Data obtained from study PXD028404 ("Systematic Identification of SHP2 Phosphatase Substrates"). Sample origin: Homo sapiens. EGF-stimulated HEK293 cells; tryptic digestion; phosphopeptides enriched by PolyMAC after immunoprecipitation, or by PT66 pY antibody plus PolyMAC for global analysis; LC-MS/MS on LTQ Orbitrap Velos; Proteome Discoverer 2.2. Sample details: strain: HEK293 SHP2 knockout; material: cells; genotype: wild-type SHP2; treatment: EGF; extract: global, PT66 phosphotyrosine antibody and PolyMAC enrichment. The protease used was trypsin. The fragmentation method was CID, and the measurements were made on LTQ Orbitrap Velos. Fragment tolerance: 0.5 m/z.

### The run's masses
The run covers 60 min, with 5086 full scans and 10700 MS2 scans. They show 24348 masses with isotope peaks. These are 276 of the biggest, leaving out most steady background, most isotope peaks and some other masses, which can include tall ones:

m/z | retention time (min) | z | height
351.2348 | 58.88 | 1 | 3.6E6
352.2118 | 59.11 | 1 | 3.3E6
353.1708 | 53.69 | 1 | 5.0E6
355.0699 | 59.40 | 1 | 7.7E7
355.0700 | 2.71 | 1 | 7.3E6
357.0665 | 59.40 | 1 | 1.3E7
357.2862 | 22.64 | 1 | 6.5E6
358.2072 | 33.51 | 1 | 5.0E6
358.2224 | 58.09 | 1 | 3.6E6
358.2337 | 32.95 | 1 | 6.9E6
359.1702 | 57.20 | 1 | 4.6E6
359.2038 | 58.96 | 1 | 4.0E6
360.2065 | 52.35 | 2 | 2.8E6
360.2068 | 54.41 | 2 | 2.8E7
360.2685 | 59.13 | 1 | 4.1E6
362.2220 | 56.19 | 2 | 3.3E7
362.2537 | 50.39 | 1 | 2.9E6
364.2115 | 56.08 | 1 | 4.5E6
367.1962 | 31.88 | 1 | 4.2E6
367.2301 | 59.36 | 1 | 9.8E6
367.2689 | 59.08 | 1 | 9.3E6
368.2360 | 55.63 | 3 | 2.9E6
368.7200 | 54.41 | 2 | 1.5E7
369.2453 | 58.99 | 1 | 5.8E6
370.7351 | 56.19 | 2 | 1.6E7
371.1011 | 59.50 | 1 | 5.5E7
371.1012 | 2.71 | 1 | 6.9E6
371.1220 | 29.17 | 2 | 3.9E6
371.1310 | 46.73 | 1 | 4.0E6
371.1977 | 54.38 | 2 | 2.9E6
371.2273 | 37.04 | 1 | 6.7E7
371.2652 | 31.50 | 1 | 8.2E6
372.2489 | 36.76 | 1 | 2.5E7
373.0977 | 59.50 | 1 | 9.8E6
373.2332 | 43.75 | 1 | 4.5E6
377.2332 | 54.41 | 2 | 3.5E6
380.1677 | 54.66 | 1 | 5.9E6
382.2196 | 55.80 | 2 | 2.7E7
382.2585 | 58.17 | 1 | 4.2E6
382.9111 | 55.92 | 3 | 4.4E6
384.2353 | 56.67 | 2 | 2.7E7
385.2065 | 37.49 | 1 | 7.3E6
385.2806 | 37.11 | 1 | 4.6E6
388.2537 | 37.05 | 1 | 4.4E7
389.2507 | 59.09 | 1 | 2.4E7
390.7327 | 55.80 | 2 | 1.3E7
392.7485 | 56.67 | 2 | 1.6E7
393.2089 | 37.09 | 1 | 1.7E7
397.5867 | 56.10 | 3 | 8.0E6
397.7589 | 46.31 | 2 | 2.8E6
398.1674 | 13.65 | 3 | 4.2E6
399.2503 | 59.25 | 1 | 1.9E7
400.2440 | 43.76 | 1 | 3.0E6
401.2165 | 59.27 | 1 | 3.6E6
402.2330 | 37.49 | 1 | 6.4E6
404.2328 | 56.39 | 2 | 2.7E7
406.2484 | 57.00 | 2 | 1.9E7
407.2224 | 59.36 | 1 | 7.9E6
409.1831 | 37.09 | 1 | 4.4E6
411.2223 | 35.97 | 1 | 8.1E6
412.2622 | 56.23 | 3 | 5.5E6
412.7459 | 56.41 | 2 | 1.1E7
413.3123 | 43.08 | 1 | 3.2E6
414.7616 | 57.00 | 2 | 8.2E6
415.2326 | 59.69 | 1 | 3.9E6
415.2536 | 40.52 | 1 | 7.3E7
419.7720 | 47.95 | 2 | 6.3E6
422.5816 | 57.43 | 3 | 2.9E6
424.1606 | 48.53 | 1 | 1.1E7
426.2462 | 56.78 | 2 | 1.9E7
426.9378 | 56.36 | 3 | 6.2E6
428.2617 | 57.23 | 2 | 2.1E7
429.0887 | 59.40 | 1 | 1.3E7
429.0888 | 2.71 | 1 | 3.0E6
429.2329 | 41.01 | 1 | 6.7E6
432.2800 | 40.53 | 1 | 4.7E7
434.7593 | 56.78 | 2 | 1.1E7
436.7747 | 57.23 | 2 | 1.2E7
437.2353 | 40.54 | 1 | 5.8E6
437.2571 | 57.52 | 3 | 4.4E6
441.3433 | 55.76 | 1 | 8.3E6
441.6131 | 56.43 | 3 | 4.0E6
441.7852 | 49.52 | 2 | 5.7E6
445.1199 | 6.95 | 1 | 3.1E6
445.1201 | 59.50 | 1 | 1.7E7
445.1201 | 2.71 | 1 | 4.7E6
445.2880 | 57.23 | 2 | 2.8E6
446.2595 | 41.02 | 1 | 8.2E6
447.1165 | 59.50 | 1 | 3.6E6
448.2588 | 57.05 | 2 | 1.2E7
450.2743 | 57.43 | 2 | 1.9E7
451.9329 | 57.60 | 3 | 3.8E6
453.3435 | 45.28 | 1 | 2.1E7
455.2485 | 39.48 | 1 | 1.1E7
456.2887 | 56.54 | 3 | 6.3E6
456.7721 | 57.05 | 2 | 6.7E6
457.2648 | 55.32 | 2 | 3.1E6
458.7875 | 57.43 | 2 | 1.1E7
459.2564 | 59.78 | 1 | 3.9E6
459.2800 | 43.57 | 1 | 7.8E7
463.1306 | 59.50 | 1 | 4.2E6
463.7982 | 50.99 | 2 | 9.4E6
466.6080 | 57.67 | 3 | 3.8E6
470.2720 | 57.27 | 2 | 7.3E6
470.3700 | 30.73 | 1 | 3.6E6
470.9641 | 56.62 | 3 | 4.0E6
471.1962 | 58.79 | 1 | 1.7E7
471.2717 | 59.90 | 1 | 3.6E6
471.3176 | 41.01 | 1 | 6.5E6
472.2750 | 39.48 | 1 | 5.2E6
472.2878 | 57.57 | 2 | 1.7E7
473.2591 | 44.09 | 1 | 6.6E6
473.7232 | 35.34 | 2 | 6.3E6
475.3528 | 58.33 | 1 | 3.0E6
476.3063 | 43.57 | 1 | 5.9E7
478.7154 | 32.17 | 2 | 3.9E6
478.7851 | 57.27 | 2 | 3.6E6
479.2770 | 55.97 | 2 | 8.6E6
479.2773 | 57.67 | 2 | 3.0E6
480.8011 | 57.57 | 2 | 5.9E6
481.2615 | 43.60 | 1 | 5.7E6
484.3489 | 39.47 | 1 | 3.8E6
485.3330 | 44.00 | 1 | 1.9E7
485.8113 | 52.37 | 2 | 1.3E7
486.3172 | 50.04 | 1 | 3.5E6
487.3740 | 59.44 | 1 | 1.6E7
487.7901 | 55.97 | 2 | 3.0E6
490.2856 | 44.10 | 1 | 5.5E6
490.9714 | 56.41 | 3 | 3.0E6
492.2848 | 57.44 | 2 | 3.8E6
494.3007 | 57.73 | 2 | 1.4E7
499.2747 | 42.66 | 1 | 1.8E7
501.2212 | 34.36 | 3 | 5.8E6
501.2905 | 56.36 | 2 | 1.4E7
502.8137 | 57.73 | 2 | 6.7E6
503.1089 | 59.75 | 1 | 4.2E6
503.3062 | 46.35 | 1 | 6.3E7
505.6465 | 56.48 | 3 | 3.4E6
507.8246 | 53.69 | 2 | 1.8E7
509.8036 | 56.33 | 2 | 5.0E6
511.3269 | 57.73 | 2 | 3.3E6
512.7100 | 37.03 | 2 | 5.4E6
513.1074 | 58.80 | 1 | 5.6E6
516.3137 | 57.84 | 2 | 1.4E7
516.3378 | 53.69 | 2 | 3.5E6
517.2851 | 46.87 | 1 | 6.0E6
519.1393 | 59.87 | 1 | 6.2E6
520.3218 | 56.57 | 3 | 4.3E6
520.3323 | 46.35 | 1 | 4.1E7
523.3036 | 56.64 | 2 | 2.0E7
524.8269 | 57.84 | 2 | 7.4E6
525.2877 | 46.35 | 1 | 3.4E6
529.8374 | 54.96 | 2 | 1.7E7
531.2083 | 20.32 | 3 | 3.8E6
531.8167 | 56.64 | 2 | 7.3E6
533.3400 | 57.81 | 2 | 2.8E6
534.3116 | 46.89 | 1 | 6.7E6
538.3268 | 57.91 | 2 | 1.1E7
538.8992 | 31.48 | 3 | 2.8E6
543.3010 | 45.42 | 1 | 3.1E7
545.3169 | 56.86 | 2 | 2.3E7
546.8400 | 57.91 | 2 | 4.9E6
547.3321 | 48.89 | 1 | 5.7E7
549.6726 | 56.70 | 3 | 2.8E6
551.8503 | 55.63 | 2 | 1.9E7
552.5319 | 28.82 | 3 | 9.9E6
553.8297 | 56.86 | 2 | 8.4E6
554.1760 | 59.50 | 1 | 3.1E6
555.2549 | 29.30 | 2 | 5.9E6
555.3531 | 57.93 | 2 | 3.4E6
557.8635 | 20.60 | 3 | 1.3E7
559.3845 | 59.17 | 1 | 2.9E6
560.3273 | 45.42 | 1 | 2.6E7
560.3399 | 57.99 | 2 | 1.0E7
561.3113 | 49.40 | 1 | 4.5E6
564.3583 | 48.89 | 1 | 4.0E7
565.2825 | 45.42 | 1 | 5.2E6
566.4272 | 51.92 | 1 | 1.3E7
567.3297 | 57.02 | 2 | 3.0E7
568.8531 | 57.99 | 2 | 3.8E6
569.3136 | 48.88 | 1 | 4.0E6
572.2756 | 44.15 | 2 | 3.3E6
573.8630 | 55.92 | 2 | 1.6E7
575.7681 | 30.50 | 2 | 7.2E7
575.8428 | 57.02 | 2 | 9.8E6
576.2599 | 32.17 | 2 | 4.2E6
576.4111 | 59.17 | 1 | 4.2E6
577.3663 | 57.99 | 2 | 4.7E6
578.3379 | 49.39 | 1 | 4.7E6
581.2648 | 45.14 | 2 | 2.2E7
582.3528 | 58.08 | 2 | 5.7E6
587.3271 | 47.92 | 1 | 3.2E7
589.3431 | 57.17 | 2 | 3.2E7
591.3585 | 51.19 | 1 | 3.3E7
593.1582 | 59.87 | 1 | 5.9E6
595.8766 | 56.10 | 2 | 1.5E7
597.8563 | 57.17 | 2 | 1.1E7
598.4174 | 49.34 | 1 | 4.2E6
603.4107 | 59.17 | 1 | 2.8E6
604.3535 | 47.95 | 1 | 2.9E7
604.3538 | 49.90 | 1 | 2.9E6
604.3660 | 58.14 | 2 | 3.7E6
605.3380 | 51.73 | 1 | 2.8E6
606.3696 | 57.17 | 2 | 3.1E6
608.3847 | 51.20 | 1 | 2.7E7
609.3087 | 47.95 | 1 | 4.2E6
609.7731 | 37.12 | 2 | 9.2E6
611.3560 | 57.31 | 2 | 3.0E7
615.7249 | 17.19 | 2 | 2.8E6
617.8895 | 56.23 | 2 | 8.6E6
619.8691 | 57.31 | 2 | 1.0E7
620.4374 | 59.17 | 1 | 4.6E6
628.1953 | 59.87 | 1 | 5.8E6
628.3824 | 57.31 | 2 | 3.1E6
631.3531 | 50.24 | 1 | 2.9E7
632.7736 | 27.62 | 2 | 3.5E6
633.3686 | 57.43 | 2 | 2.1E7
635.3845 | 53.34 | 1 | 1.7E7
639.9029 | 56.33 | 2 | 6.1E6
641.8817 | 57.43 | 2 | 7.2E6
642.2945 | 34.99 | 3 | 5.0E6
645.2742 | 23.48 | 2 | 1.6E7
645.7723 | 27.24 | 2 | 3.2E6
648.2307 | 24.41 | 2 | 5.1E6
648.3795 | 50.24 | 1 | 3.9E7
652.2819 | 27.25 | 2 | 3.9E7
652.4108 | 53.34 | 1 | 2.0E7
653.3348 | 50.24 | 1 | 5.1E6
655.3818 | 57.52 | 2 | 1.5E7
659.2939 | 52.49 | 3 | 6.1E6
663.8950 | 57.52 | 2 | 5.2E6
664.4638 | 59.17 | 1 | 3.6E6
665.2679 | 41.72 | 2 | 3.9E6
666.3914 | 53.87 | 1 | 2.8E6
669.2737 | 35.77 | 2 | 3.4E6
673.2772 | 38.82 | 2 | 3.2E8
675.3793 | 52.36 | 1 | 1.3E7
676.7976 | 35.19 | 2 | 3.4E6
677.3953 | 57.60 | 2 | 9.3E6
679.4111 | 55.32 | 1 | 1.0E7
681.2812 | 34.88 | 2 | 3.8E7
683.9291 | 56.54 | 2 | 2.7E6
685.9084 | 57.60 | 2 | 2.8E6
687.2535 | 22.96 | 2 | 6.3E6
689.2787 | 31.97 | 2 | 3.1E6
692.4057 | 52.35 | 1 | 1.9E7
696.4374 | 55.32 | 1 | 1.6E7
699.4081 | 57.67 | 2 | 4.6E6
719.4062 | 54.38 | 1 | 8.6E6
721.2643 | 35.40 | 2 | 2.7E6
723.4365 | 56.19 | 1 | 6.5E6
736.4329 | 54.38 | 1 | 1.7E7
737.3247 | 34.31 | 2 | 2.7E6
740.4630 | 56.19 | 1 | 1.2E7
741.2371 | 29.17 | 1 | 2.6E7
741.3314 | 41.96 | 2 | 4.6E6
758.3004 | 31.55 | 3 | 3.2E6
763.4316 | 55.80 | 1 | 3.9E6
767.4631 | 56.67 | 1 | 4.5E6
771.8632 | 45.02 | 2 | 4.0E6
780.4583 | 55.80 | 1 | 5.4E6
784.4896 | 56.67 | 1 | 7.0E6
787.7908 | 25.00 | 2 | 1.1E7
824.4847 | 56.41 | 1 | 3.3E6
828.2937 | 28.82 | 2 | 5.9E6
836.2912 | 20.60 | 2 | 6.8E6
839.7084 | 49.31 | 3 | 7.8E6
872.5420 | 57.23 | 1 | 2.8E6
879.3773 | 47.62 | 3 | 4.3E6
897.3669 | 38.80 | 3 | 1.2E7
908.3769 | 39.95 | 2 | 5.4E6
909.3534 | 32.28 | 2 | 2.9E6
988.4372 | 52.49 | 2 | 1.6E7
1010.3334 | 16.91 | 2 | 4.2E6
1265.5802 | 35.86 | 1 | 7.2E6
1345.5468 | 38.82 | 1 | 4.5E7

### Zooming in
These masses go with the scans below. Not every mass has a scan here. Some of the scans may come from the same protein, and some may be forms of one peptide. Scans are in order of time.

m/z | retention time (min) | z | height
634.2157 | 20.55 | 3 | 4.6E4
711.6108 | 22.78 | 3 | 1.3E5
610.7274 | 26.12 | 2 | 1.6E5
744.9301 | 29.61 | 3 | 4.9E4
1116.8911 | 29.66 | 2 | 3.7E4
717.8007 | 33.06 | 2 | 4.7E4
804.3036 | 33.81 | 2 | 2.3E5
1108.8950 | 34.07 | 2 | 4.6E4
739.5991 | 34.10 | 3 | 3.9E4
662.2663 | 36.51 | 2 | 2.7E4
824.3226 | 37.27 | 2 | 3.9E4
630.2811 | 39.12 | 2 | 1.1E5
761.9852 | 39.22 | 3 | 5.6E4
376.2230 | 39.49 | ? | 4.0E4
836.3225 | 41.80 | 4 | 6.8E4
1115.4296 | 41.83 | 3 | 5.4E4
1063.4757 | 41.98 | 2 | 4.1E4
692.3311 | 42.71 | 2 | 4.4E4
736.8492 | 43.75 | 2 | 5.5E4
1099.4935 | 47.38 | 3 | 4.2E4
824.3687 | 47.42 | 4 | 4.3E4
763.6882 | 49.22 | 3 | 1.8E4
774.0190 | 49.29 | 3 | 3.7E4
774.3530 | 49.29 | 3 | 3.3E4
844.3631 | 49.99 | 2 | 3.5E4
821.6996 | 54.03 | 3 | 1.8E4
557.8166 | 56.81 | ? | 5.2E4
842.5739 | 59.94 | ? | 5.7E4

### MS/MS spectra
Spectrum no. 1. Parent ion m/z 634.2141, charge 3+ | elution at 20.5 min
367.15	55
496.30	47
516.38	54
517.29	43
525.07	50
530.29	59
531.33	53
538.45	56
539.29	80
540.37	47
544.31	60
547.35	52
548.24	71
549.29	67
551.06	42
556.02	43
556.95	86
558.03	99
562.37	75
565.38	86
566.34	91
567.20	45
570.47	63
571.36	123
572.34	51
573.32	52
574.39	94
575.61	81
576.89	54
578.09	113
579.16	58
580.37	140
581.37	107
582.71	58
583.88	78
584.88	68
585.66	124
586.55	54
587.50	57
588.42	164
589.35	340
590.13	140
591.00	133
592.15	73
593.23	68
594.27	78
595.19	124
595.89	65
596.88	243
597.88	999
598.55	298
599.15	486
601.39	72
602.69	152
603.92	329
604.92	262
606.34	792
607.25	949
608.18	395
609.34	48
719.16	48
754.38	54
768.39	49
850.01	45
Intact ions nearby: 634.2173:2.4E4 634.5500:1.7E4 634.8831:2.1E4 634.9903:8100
Explained peaks: 367.15: y3+ | 496.30: y4+ | 754.38: y6+ | 558.03: b4+ | 574.39: b9++ | 565.38: b9-H2O++
Candidate: KM[+15.9949]S[+79.9663]DDEDDDEEEYGK
Reliability: fairly high
Protein: Transcription elongation factor SPT6 (SUPT6H, Q7KZ85)

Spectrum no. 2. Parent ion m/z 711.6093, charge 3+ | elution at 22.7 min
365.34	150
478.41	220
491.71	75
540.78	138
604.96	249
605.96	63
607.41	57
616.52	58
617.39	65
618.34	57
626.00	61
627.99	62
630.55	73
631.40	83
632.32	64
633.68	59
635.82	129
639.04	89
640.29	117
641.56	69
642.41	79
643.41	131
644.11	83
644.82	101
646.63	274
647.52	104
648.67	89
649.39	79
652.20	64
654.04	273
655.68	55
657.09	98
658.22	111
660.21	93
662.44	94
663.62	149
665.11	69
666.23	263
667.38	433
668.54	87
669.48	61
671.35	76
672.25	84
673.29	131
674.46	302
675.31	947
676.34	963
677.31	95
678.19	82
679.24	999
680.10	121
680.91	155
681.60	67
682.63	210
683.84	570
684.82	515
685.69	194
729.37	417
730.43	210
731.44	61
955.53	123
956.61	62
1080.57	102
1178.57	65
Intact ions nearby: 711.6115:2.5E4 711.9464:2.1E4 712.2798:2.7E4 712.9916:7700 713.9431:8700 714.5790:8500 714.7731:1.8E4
Explained peaks: none
Candidate: unidentified

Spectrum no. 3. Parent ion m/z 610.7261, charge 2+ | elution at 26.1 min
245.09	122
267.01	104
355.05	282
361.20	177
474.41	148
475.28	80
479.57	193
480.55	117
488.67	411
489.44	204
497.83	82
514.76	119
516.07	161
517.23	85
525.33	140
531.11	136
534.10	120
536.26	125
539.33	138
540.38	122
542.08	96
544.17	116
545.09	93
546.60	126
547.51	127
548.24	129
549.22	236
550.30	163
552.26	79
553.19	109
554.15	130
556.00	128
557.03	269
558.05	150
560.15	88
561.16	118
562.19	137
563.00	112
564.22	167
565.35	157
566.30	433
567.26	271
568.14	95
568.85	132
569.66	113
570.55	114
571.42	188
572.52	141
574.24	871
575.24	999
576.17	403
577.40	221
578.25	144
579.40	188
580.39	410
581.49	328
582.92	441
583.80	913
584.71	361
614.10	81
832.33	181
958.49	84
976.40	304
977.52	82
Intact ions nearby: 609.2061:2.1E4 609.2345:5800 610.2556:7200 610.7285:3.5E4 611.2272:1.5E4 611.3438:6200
Explained peaks: 361.20: y3+ | 474.41: y4+ | 832.33: y6+ | 976.40: y8+ | 488.67: y8++ | 245.09: b2+ | 614.10: b5-H2O+ | 977.52: y8+ iso1
Candidate: DEGSY[+79.9663]DLGER
Reliability: medium
Close rivals: DEGS[+79.9663]YDLGER (very low)
These differ only in where the modification sits.
Protein: Syndecan-2 (SDC2, P34741)

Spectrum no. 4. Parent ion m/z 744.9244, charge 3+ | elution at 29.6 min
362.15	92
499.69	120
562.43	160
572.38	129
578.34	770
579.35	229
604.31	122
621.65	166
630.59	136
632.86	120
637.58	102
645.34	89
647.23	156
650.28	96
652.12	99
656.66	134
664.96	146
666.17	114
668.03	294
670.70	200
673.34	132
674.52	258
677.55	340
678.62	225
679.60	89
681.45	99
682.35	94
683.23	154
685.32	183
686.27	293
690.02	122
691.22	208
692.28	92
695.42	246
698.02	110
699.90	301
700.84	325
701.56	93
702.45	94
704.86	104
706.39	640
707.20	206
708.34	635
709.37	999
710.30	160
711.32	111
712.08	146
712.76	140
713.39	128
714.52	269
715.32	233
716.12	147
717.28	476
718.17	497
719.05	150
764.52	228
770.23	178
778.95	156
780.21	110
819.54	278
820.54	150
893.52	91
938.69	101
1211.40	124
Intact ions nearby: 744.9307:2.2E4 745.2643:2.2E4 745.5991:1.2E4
Explained peaks: 578.34: y5+ | 677.55: y6+ | 764.52: y7+ | 893.52: y8+ | 681.45: y12++ | 1211.40: b10+ | 670.70: b11++ | 778.95: b13++ | 645.34: b6-H3PO4+ | 499.69: b9-H3PO4++ | 686.27: b12-H3PO4++ | 819.54: b14-H2O++ | 712.76: p-H3PO4+++ | 579.35: y5+ iso1
Candidate: M[+15.9949]LAES[+79.9663]DES[+79.9663]GDEESVSQTDK
Reliability: fairly high
Protein: Oxysterol-binding protein 1 (OSBP, P22059)

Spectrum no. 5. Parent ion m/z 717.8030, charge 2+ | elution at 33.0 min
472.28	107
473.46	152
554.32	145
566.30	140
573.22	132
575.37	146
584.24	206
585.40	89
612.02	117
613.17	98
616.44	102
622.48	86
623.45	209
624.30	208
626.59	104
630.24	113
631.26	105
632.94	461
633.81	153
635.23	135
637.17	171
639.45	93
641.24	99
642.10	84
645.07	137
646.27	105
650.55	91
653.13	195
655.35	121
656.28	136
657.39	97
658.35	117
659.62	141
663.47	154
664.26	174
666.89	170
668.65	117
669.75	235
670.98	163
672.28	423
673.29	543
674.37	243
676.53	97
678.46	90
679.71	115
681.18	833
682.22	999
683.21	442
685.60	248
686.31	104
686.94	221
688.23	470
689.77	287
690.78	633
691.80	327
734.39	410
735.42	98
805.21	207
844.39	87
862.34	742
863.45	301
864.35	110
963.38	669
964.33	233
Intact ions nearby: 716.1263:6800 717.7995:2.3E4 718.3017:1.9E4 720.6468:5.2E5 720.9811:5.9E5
Explained peaks: 734.39: y5+ | 805.21: y6+ | 862.34: y7+ | 963.38: y8+ | 472.28: b4+ | 573.22: b5+ | 630.24: b6+ | 632.94: y10++ or y4+ | 735.42: y5+ iso1 | 863.45: y7+ iso1 | 964.33: y8+ iso1
Candidate: VADWTGATY[+79.9663]QDK
Reliability: medium
Close rivals: VADWTGAT[+79.9663]YQDK (very low)
These differ only in where the modification sits.
Protein: Eukaryotic translation initiation factor 3 subunit D (EIF3D, O15371)

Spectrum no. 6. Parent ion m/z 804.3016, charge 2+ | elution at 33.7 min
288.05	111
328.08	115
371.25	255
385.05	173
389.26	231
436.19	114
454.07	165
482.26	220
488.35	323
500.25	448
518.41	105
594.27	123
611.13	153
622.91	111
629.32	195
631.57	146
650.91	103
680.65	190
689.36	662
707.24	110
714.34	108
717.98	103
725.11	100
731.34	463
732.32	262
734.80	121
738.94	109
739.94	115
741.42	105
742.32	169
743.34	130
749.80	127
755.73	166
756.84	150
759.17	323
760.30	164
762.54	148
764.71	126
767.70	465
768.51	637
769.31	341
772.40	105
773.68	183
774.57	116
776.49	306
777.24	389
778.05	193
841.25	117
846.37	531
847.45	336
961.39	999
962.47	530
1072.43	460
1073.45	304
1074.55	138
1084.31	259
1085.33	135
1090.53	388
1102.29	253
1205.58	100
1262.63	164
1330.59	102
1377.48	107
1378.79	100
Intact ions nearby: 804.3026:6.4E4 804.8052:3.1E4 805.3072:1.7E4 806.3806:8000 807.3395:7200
Explained peaks: 389.26: y3+ | 488.35: y4+ | 731.34: y5+ | 846.37: y6+ | 961.39: y7+ | 1090.53: y8+ | 1205.58: y9+ | 1262.63: y10+ | 1377.48: y11+ | 689.36: y11++ | 739.94: y12++ | 371.25: y3-H2O+ | 714.34: y5-NH3+ | 328.08: b3-H2O+ | 385.05: b4-H2O+ | 500.25: b5-H2O+ | 1102.29: b9-H2O+ | 732.32: y5+ iso1 | 847.45: y6+ iso1 | 962.47: y7+ iso1
Candidate: ETDGDEDDY[+79.9663]VEIK
Reliability: high
Protein: Pleckstrin homology domain-containing family G member 1 (PLEKHG1, Q9ULL1)

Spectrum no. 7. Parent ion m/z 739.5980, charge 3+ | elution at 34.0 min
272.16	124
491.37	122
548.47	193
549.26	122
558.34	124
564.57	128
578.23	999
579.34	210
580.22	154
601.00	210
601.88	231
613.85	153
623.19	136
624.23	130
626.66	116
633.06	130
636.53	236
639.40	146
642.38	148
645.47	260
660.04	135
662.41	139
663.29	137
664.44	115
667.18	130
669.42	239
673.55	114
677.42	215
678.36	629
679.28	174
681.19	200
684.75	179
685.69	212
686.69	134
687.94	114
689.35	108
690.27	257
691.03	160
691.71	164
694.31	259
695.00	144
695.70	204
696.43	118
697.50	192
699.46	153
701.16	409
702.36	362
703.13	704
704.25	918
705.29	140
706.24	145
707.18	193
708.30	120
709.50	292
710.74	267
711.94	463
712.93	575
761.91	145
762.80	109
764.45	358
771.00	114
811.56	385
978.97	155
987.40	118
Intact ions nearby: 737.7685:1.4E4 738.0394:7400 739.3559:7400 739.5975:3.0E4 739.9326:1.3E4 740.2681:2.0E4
Relative to scan 4, this peptide measures about 15.98 Da lighter. Shared peaks include scan 4's y5+, y6+ and y7+. Shifted by that mass, divided by the ion's charge: scan 4's b13++ to 771.00.
Explained peaks: 491.37: y4+ | 578.23: y5+ | 677.42: y6+ | 764.45: y7+ | 771.00: b13++ | 613.85: b11-H3PO4++ | 678.36: b12-H3PO4++ | 811.56: b14-H2O++ | 707.18: p-H3PO4+++ | 579.34: y5+ iso1
Candidate: MLAES[+79.9663]DES[+79.9663]GDEESVSQTDK
Reliability: fairly high
Protein: Oxysterol-binding protein 1 (OSBP, P22059)

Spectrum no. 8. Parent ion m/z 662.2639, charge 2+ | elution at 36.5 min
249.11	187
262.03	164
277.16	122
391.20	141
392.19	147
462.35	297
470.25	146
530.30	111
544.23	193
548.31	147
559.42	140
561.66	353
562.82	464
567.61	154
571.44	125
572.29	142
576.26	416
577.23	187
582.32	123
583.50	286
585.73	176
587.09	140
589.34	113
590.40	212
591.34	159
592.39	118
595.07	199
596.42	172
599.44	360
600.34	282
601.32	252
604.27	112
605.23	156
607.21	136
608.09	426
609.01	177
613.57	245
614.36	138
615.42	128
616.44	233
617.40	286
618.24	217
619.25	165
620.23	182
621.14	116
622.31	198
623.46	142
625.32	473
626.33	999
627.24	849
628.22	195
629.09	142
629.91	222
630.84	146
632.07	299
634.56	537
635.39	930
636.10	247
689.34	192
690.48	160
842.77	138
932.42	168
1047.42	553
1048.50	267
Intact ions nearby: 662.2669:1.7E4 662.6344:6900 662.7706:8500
Explained peaks: 262.03: y2+ | 391.20: y3+ | 462.35: y4+ | 576.26: y5+ | 689.34: y6+ | 932.42: y7+ | 1047.42: y8+ | 277.16: b2+ | 392.19: b3+ | 635.39: b4+ | 249.11: a2+ | 607.21: a4+ | 577.23: y5+ iso1 | 1048.50: y8+ iso1
Candidate: FEDY[+79.9663]LNAESR
Reliability: high
Protein: Septin-7 (SEPTIN7, Q16181)

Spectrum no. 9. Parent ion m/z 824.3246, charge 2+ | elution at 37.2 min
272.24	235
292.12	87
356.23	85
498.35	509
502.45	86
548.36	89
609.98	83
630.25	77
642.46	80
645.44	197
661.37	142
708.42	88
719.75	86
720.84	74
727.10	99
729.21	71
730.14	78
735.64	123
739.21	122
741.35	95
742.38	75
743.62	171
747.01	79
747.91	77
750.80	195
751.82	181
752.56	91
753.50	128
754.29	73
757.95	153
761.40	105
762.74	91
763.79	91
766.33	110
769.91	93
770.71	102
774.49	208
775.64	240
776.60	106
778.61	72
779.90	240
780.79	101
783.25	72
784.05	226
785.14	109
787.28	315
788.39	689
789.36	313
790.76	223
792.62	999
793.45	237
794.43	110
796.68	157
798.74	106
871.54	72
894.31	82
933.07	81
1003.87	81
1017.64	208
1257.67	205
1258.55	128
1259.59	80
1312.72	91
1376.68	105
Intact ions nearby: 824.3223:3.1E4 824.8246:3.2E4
Explained peaks: 272.24: y2+ | 498.35: y4+ | 645.44: y5+ | 774.49: y6+ | 1017.64: y7+ | 750.80: y11++ | 1376.68: b10+ | 356.23: b3-H2O+
Candidate: M[+15.9949]PEQEY[+79.9663]EFPEPR
Reliability: high
Protein: Anthrax toxin receptor 1 (ANTXR1, Q9H6X2)

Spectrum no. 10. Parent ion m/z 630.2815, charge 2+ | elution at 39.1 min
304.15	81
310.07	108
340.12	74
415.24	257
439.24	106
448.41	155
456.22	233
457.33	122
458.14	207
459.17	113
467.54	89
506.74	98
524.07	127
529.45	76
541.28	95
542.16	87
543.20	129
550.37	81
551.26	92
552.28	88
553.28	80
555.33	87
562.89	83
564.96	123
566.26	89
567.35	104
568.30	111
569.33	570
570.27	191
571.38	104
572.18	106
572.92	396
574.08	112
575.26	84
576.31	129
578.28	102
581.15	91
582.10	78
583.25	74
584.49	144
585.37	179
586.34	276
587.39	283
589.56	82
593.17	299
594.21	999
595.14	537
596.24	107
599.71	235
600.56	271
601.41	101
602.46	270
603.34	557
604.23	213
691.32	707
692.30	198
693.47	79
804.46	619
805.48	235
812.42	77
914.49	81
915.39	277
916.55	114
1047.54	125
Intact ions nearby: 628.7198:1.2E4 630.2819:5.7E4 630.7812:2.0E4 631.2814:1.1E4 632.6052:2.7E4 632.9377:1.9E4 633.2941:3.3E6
Explained peaks: 448.41: y4+ | 691.32: y5+ | 804.46: y6+ | 1047.54: y8+ | 572.92: y9++ | 456.22: b4+ | 569.33: b5+ | 812.42: b6+ | 914.49: y7-H2O+ | 310.07: b3-H2O+ | 439.24: b4-NH3+ | 551.26: b5-H2O+ | 570.27: b5+ iso1 | 692.30: y5+ iso1 | 805.48: y6+ iso1
Candidate: DPDQLY[+79.9663]STLK
Reliability: high
Protein: Histone acetyltransferase KAT2B (KAT2B, Q92831)

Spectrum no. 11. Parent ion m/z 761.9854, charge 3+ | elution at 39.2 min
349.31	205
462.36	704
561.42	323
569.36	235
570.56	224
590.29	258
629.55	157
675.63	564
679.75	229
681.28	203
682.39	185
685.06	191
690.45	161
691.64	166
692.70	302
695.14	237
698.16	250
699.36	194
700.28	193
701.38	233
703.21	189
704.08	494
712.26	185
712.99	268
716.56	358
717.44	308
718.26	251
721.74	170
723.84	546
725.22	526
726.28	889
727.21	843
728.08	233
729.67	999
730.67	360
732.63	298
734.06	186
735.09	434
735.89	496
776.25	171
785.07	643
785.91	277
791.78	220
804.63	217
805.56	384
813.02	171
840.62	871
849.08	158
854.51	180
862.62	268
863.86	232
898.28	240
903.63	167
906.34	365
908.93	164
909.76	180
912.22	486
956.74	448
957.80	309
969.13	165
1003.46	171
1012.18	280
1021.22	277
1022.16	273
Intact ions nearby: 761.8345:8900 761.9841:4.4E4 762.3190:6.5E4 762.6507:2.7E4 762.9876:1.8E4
Explained peaks: 349.31: y3+ | 462.36: y4+ | 561.42: y5+ | 675.63: y6+ | 804.63: y7+ | 785.07: y12++ | 906.34: y14++ | 956.74: y15++ | 1021.22: y16++ | 716.56: b6+ | 805.56: b12++ | 862.62: b13++ | 912.22: b14++ | 569.36: b5-H2O+ | 1012.18: b16++ or y16-H2O++ | 729.67: p-H3PO4+++
Candidate: NEETIEPDKT[+79.9663]Y[+79.9663]ENVLSSR
Reliability: high
Protein: Coiled-coil domain-containing protein 14 (CCDC14, Q49A88)

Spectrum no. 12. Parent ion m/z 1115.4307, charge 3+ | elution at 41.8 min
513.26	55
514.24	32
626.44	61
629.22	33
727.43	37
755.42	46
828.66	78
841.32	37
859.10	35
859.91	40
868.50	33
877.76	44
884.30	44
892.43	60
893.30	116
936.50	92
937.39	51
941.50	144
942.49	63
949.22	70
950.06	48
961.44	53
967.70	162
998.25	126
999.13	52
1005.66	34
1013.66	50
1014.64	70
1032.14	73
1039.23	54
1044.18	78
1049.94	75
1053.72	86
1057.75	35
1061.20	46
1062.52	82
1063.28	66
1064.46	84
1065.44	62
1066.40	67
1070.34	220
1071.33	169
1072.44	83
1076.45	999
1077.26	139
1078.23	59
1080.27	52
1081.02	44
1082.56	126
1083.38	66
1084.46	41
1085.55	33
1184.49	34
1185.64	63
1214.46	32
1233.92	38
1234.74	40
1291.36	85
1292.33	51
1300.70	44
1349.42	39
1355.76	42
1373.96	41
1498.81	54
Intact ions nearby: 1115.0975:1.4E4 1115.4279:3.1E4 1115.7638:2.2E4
Explained peaks: 513.26: y4+ | 626.44: y5+ | 755.42: y6+ | 868.50: y7+ | 941.50: y15++ | 998.25: y16++ | 1062.52: y17++ | 1291.36: y20++ | 892.43: y15-H3PO4++ | 1013.66: y17-H3PO4++ | 1053.72: y17-H2O++ | 1184.49: y19-H3PO4++ | 936.50: y22-H2O+++ | 629.22: b6-H2O+ | 1081.02: b18-H3PO4++ | 1082.56: p-H3PO4+++
Candidate: ETDGDEDDY[+79.9663]VEIKS[+79.9663]EEDESELELSHNR picked at isotope +2
Reliability: medium
Close rivals: ETDGDEDDY[+79.9663]VEIKSEEDES[+79.9663]ELELSHNR picked at isotope +2 (very low)
These differ only in where the modification sits.
Protein: Pleckstrin homology domain-containing family G member 1 (PLEKHG1, Q9ULL1)

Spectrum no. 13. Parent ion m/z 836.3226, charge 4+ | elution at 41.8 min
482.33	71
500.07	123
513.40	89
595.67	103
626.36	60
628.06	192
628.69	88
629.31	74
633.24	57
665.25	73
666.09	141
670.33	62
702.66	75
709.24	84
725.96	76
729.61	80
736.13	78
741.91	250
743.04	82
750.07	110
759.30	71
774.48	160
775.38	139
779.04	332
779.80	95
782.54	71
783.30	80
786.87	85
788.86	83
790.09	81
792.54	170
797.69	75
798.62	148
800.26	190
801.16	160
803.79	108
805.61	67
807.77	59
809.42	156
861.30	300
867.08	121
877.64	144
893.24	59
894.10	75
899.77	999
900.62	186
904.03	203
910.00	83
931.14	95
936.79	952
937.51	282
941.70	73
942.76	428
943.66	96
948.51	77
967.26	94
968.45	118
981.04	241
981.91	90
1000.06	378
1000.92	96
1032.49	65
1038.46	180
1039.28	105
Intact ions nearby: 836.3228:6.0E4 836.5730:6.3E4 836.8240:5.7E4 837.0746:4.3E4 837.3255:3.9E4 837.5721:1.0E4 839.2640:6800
Explained peaks: 513.40: y4+ | 626.36: y5+ | 877.64: y14++ | 861.30: y20+++ | 899.77: y21+++ | 942.76: y22+++ | 1000.06: y24+++ | 500.07: b5-H2O+
Candidate: ETDGDEDDY[+79.9663]VEIKS[+79.9663]EEDESELELSHNR
Reliability: very low
Close rivals: ET[+79.9663]DGDEDDY[+79.9663]VEIKSEEDESELELSHNR (very low); ET[+79.9663]DGDEDDYVEIKS[+79.9663]EEDESELELSHNR (very low); ETDGDEDDY[+79.9663]VEIKSEEDES[+79.9663]ELELSHNR (very low)
These differ only in where the modification sits.
Protein: Pleckstrin homology domain-containing family G member 1 (PLEKHG1, Q9ULL1), if the peptide is right

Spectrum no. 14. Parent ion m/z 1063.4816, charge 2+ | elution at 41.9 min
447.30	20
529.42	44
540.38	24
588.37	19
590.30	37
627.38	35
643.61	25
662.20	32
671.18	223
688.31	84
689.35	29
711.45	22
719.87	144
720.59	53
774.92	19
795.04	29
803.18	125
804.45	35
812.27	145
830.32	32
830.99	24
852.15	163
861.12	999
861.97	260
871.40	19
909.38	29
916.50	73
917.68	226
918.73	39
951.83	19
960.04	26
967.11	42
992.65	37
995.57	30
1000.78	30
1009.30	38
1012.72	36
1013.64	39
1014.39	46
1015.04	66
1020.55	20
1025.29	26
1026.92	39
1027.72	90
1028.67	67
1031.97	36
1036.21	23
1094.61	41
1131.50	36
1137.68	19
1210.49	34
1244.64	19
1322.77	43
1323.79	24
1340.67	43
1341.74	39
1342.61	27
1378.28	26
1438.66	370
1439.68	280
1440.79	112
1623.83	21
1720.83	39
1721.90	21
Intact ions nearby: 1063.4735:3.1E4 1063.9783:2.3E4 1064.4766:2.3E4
Explained peaks: 540.38: y4+ | 627.38: y5+ | 916.50: y8+ | 1131.50: y10+ | 1244.64: y11+ | 1438.66: y13+ | 719.87: y13++ | 1623.83: y15+ | 1720.83: y16+ | 861.12: y16++ | 917.68: y17++ | 688.31: b6+ | 995.57: b9+ | 1210.49: b11+ | 529.42: y5-H3PO4+ | 1340.67: y13-H3PO4+ | 852.15: y16-H2O++ | 689.35: b6+ iso1 | 1439.68: y13+ iso1 | 1721.90: y16+ iso1
Candidate: EYIPGQPPLSQSSDSS[+79.9663]PTR
Reliability: medium
Close rivals: EYIPGQPPLSQSSDSSPT[+79.9663]R (very low); EYIPGQPPLSQSSDS[+79.9663]SPTR (very low); EYIPGQPPLSQS[+79.9663]SDSSPTR (very low)
These differ only in where the modification sits.
Protein: Bifunctional glutamate/proline--tRNA ligase (EPRS1, P07814)

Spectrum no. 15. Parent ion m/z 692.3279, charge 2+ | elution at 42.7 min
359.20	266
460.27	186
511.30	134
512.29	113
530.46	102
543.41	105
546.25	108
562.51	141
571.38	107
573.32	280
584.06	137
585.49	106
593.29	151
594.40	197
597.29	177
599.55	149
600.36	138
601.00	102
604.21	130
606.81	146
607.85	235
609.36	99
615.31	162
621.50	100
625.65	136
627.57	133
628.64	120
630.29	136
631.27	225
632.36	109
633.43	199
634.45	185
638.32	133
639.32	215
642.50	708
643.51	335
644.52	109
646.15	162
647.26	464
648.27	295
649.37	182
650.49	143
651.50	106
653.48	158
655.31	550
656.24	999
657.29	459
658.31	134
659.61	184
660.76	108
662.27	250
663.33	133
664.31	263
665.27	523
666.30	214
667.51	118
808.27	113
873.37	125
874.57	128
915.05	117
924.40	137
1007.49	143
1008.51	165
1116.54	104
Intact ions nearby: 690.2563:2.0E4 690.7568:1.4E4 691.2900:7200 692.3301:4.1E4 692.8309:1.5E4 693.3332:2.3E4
Explained peaks: 359.20: y3+ | 460.27: y4+ | 573.32: y5+ | 873.37: y8+ | 1116.54: y9+ | 615.31: y10++ | 511.30: b4+ | 924.40: b8+ | 1007.49: b9-H2O+ | 1008.51: b9-NH3+
Candidate: GPLY[+79.9663]SNVLTPDK
Reliability: high
Protein: C2 calcium-dependent domain-containing protein 4C (C2CD4C, Q8TF44)

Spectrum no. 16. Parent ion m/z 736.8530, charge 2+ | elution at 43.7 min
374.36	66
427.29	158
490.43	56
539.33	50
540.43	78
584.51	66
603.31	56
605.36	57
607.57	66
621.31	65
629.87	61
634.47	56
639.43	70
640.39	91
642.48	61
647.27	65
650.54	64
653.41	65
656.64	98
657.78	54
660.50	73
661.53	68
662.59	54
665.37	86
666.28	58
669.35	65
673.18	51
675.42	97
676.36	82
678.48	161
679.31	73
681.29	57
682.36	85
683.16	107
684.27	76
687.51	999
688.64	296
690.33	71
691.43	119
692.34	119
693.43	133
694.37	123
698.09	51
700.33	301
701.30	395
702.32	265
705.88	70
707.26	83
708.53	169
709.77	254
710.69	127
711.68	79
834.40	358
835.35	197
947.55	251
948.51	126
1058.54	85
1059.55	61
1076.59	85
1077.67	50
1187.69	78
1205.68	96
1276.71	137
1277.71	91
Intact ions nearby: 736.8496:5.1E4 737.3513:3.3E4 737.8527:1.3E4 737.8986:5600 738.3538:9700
Explained peaks: 490.43: y4+ | 834.40: y6+ | 947.55: y7+ | 1076.59: y8+ | 1205.68: y9+ | 1276.71: y10+ | 687.51: y11++ | 639.43: b6+ | 1058.54: y8-H2O+ | 1187.69: y9-H2O+ | 621.31: b6-H2O+ | 835.35: y6+ iso1 | 948.51: y7+ iso1 | 1077.67: y8+ iso1 | 1277.71: y10+ iso1
Candidate: VPAEEITY[+79.9663]ETLK
Reliability: fairly high
Protein: Protein EFR3 homolog B (EFR3B, Q9Y2G0)

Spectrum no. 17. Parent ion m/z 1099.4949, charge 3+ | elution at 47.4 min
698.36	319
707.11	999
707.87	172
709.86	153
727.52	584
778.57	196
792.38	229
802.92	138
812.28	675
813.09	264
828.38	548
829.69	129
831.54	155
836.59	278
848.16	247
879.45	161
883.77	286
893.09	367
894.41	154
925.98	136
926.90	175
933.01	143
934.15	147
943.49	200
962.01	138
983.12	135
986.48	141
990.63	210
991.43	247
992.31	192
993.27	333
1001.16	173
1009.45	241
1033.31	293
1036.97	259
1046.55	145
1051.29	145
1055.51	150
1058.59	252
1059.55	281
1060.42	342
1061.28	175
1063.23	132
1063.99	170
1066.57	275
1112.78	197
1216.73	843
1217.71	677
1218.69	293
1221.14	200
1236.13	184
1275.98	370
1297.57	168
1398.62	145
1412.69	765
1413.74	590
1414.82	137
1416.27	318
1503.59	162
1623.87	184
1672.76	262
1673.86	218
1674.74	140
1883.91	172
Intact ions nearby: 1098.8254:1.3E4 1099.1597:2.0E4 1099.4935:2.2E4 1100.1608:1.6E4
Explained peaks: 727.52: y6+ | 828.38: y7+ | 943.49: y8+ | 1058.59: y9+ | 1216.73: y11+ | 1412.69: y13+ | 707.11: y13++ | 812.28: y15++ | 1112.78: y21++ | 1672.76: b16+ | 990.63: b19++ | 792.38: b15-H2O++ | 836.59: b17-H3PO4++ | 893.09: b18-H3PO4++ | 933.01: b18-H2O++ or y27-H3PO4+++ | 991.43: y19++ or b20-H3PO4++ | 1060.42: b11-H3PO4+ or y20-H2O++ | 1066.57: p-H3PO4+++ | 1217.71: y11+ iso1 | 1413.74: y13+ iso1 | 1673.86: b16+ iso1
Candidate: VDGETAS[+79.9663]DSESRAESAPLPVSADDTPEVLNR picked at isotope +2
Reliability: low
Close rivals: VDGET[+79.9663]ASDSESRAESAPLPVSADDTPEVLNR picked at isotope +2 (very low); VDGETASDS[+79.9663]ESRAESAPLPVSADDTPEVLNR picked at isotope +2 (very low); VDGETASDSES[+79.9663]RAESAPLPVSADDTPEVLNR picked at isotope +2 (very low)
These differ only in where the modification sits.
Protein: Phosphatidate cytidylyltransferase 2 (CDS2, O95674)

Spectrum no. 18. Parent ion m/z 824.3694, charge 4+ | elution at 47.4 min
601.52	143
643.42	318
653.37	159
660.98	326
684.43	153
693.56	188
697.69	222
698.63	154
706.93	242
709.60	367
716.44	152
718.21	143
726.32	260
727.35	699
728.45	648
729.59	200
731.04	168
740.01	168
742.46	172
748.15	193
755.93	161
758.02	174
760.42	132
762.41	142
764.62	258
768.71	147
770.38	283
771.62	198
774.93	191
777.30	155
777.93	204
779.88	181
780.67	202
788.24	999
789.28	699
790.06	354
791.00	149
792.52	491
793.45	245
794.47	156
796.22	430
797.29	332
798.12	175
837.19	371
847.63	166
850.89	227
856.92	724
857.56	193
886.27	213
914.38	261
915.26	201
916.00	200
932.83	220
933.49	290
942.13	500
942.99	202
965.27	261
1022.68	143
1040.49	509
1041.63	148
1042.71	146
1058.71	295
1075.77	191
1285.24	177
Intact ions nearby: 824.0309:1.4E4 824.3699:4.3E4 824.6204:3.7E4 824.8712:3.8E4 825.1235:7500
Explained peaks: 727.35: y6+ | 1058.71: y9+ | 847.63: y16++ | 653.37: b13++ | 837.19: b16++ | 942.13: b18++ | 792.52: b15-H2O++ | 788.24: b16-H3PO4++
Candidate: VDGETASDSESRAES[+79.9663]APLPVSADDTPEVLNR
Reliability: very low
Close rivals: VDGETASDS[+79.9663]ESRAESAPLPVSADDTPEVLNR (very low); VDGETASDSES[+79.9663]RAESAPLPVSADDTPEVLNR (very low); VDGETAS[+79.9663]DSESRAESAPLPVSADDTPEVLNR (very low)
These differ only in where the modification sits.
Protein: Phosphatidate cytidylyltransferase 2 (CDS2, O95674), if the peptide is right

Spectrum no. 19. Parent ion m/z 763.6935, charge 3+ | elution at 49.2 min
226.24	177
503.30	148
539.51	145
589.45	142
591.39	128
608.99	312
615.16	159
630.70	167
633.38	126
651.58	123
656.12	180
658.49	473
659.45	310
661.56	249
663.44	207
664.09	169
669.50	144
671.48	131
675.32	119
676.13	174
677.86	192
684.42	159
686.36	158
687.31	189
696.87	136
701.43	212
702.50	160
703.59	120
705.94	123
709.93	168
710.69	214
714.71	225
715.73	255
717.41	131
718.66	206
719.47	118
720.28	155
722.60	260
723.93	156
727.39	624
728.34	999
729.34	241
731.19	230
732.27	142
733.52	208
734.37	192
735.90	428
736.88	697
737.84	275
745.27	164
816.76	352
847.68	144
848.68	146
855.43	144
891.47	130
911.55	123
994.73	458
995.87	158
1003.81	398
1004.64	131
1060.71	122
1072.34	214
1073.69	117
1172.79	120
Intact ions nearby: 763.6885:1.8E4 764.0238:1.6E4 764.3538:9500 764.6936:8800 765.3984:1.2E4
Explained peaks: 658.49: y6+ | 608.99: y10++ | 847.68: y14++ | 911.55: y15++ | 1003.81: y17++ | 1073.69: b10+ | 1172.79: b11+ | 816.76: b14++ | 1072.34: b19++ | 728.34: y12-H2O++
Candidate: GLLPSQYGQEVY[+79.9663]DTPPM[+15.9949]AVK
Reliability: low
Close rivals: GLLPSQYGQEVYDT[+79.9663]PPM[+15.9949]AVK (very low)
These differ only in where the modification sits.
Protein: Breast cancer anti-estrogen resistance protein 1 (BCAR1, P56945), if the peptide is right

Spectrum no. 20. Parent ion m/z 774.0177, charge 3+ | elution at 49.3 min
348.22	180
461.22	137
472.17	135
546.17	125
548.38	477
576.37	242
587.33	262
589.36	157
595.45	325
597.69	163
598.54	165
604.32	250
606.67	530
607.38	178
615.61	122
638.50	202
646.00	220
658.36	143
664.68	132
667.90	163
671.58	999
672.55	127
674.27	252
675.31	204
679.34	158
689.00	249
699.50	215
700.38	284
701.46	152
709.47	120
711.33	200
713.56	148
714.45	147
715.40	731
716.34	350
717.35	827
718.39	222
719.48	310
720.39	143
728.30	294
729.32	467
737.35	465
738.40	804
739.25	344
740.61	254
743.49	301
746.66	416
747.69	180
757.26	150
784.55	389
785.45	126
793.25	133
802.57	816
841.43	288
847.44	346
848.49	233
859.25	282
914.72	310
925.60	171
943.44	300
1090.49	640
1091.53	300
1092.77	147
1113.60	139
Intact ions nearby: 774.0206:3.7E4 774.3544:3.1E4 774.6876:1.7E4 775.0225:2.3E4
Explained peaks: 348.22: y3+ | 461.22: y4+ | 576.37: y5+ | 847.44: y8+ | 1090.49: y9+ | 595.45: y10++ | 646.00: y11++ | 802.57: y14++ | 859.25: y15++ | 604.32: b5+ | 717.35: b6+ | 943.44: b8+ | 737.35: b12++ | 658.36: y6-NH3+ | 700.38: b6-NH3+ | 701.46: b6-NH3+ iso1 | 718.39: b6+ iso1 | 848.49: y8+ iso1 | 1091.53: y9+ iso1
Candidate: QTNLM[+15.9949]LPESTVY[+79.9663]GDVDLSNK
Reliability: high
Protein: Roundabout homolog 1 (ROBO1, Q9Y6N7)

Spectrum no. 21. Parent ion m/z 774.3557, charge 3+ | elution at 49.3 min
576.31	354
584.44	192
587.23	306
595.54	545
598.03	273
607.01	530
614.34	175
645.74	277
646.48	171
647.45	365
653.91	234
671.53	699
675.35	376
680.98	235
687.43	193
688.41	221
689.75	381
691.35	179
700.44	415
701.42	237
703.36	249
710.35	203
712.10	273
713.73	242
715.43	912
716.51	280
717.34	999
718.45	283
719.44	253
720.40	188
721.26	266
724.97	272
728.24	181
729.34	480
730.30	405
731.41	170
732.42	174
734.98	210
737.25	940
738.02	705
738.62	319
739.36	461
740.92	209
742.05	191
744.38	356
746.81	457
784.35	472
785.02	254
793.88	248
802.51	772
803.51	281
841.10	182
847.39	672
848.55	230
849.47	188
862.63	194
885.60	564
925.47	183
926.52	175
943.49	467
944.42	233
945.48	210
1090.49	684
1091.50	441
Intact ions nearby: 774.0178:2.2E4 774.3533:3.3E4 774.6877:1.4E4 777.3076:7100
Explained peaks: 576.31: y5+ | 675.35: y6+ | 847.39: y8+ | 1090.49: y9+ | 595.54: y10++ | 645.74: y11++ | 689.75: y12++ | 802.51: y14++ | 717.34: b6+ | 943.49: b8+ | 737.25: b12++ | 925.47: b8-H2O+ | 718.45: b6+ iso1 | 848.55: y8+ iso1 | 944.42: b8+ iso1 | 1091.50: y9+ iso1
Candidate: QTNLM[+15.9949]LPESTVY[+79.9663]GDVDLSNK picked at isotope +1
Reliability: medium
Protein: Roundabout homolog 1 (ROBO1, Q9Y6N7), if the peptide is right

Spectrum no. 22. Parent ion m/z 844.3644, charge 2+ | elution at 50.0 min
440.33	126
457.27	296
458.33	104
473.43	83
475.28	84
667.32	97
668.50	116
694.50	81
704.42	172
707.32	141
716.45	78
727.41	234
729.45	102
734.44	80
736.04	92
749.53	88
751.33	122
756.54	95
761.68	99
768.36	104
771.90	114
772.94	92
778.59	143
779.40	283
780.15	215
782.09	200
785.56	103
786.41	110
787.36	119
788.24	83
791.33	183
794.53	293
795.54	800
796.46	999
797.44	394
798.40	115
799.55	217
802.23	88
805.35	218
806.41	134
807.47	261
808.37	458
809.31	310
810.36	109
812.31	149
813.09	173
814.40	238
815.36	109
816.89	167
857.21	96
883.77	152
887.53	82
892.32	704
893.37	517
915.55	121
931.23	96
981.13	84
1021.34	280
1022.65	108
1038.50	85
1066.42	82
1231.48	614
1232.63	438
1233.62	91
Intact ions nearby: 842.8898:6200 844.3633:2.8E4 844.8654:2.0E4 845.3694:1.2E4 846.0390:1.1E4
Explained peaks: 805.35: y6+ | 892.32: y7+ | 1021.34: y8+ | 1231.48: y10+ | 457.27: b4+ | 667.32: b6+ | 796.46: b7+ | 707.32: y6-H3PO4+ | 440.33: b4-NH3+ | 779.40: b7-NH3+ | 795.54: p-H3PO4++ | 458.33: b4+ iso1 | 797.44: b7+ iso1 | 806.41: y6+ iso1 | 893.37: y7+ iso1 | 1232.63: y10+ iso1
Candidate: TNLQPLEST[+79.9663]QSQDF
Reliability: medium
Close rivals: TNLQPLESTQS[+79.9663]QDF (very low)
These differ only in where the modification sits.
Protein: DNA replication complex GINS protein PSF2 (GINS2, Q9Y248)

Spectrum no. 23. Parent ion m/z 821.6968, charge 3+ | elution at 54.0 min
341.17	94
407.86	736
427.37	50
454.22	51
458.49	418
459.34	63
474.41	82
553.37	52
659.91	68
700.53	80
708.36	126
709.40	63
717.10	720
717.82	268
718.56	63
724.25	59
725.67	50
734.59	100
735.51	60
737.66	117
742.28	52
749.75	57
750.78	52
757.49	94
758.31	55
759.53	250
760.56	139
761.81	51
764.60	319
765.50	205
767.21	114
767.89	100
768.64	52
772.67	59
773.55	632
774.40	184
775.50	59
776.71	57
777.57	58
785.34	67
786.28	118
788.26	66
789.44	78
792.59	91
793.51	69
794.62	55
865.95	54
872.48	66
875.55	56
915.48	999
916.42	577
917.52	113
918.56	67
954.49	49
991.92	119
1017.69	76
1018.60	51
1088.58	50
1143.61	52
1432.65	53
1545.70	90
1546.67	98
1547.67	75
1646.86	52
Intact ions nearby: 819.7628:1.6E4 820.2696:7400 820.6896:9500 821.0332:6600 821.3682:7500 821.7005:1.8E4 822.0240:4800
Explained peaks: none
Candidate: not identified

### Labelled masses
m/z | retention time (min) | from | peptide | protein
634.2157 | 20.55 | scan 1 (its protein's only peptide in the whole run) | KM[+15.9949]S[+79.9663]DDEDDDEEEYGK | SUPT6H (rests on one peptide)
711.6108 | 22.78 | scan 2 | unknown | -
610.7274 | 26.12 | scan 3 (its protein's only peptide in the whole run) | DEGSY[+79.9663]DLGER (site uncertain) | SDC2 (rests on one peptide)
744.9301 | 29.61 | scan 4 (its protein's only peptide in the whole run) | M[+15.9949]LAES[+79.9663]DES[+79.9663]GDEESVSQTDK | OSBP (rests on one peptide)
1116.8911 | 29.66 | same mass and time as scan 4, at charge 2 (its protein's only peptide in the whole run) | M[+15.9949]LAES[+79.9663]DES[+79.9663]GDEESVSQTDK | OSBP (rests on one peptide)
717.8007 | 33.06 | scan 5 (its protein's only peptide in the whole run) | VADWTGATY[+79.9663]QDK (site uncertain) | EIF3D (rests on one peptide)
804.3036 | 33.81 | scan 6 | ETDGDEDDY[+79.9663]VEIK | PLEKHG1
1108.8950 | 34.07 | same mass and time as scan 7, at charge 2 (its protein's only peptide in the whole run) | MLAES[+79.9663]DES[+79.9663]GDEESVSQTDK | OSBP (rests on one peptide)
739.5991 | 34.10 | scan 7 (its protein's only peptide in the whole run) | MLAES[+79.9663]DES[+79.9663]GDEESVSQTDK | OSBP (rests on one peptide)
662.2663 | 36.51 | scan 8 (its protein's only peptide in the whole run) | FEDY[+79.9663]LNAESR | SEPTIN7 (rests on one peptide)
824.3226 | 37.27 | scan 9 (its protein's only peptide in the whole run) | M[+15.9949]PEQEY[+79.9663]EFPEPR | ANTXR1 (rests on one peptide)
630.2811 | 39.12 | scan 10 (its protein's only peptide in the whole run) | DPDQLY[+79.9663]STLK | KAT2B (rests on one peptide)
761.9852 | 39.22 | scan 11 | NEETIEPDKT[+79.9663]Y[+79.9663]ENVLSSR | CCDC14
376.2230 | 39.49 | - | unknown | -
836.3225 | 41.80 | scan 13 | ETDGDEDDY[+79.9663]VEIKS[+79.9663]EEDESELELSHNR (only a guess) | PLEKHG1, if the peptide is right
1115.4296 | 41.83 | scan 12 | ETDGDEDDY[+79.9663]VEIKS[+79.9663]EEDESELELSHNR picked at isotope +2 (site uncertain) | PLEKHG1
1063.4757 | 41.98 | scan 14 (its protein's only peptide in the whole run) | EYIPGQPPLSQSSDSS[+79.9663]PTR (site uncertain) | EPRS1 (rests on one peptide)
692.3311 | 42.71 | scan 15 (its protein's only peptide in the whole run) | GPLY[+79.9663]SNVLTPDK | C2CD4C (rests on one peptide)
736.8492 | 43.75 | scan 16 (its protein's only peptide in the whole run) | VPAEEITY[+79.9663]ETLK | EFR3B (rests on one peptide)
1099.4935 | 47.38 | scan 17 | VDGETAS[+79.9663]DSESRAESAPLPVSADDTPEVLNR picked at isotope +2 (site uncertain) | CDS2
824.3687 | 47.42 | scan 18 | VDGETASDSESRAES[+79.9663]APLPVSADDTPEVLNR (only a guess) | CDS2, if the peptide is right
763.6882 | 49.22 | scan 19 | GLLPSQYGQEVY[+79.9663]DTPPM[+15.9949]AVK (uncertain) | BCAR1, if the peptide is right
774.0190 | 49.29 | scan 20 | QTNLM[+15.9949]LPESTVY[+79.9663]GDVDLSNK | ROBO1
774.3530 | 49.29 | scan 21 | QTNLM[+15.9949]LPESTVY[+79.9663]GDVDLSNK picked at isotope +1 (uncertain) | ROBO1, if the peptide is right
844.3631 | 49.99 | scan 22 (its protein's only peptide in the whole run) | TNLQPLEST[+79.9663]QSQDF (site uncertain) | GINS2 (rests on one peptide)
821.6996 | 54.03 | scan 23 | unknown | -
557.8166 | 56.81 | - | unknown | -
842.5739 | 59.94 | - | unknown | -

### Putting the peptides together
- Scans 6 and 12: 2 peptides of Pleckstrin homology domain-containing family G member 1 (PLEKHG1, Q9ULL1). These scans cover residues 1272-1298 of its 1385 residues. Scan 13 may belong here too.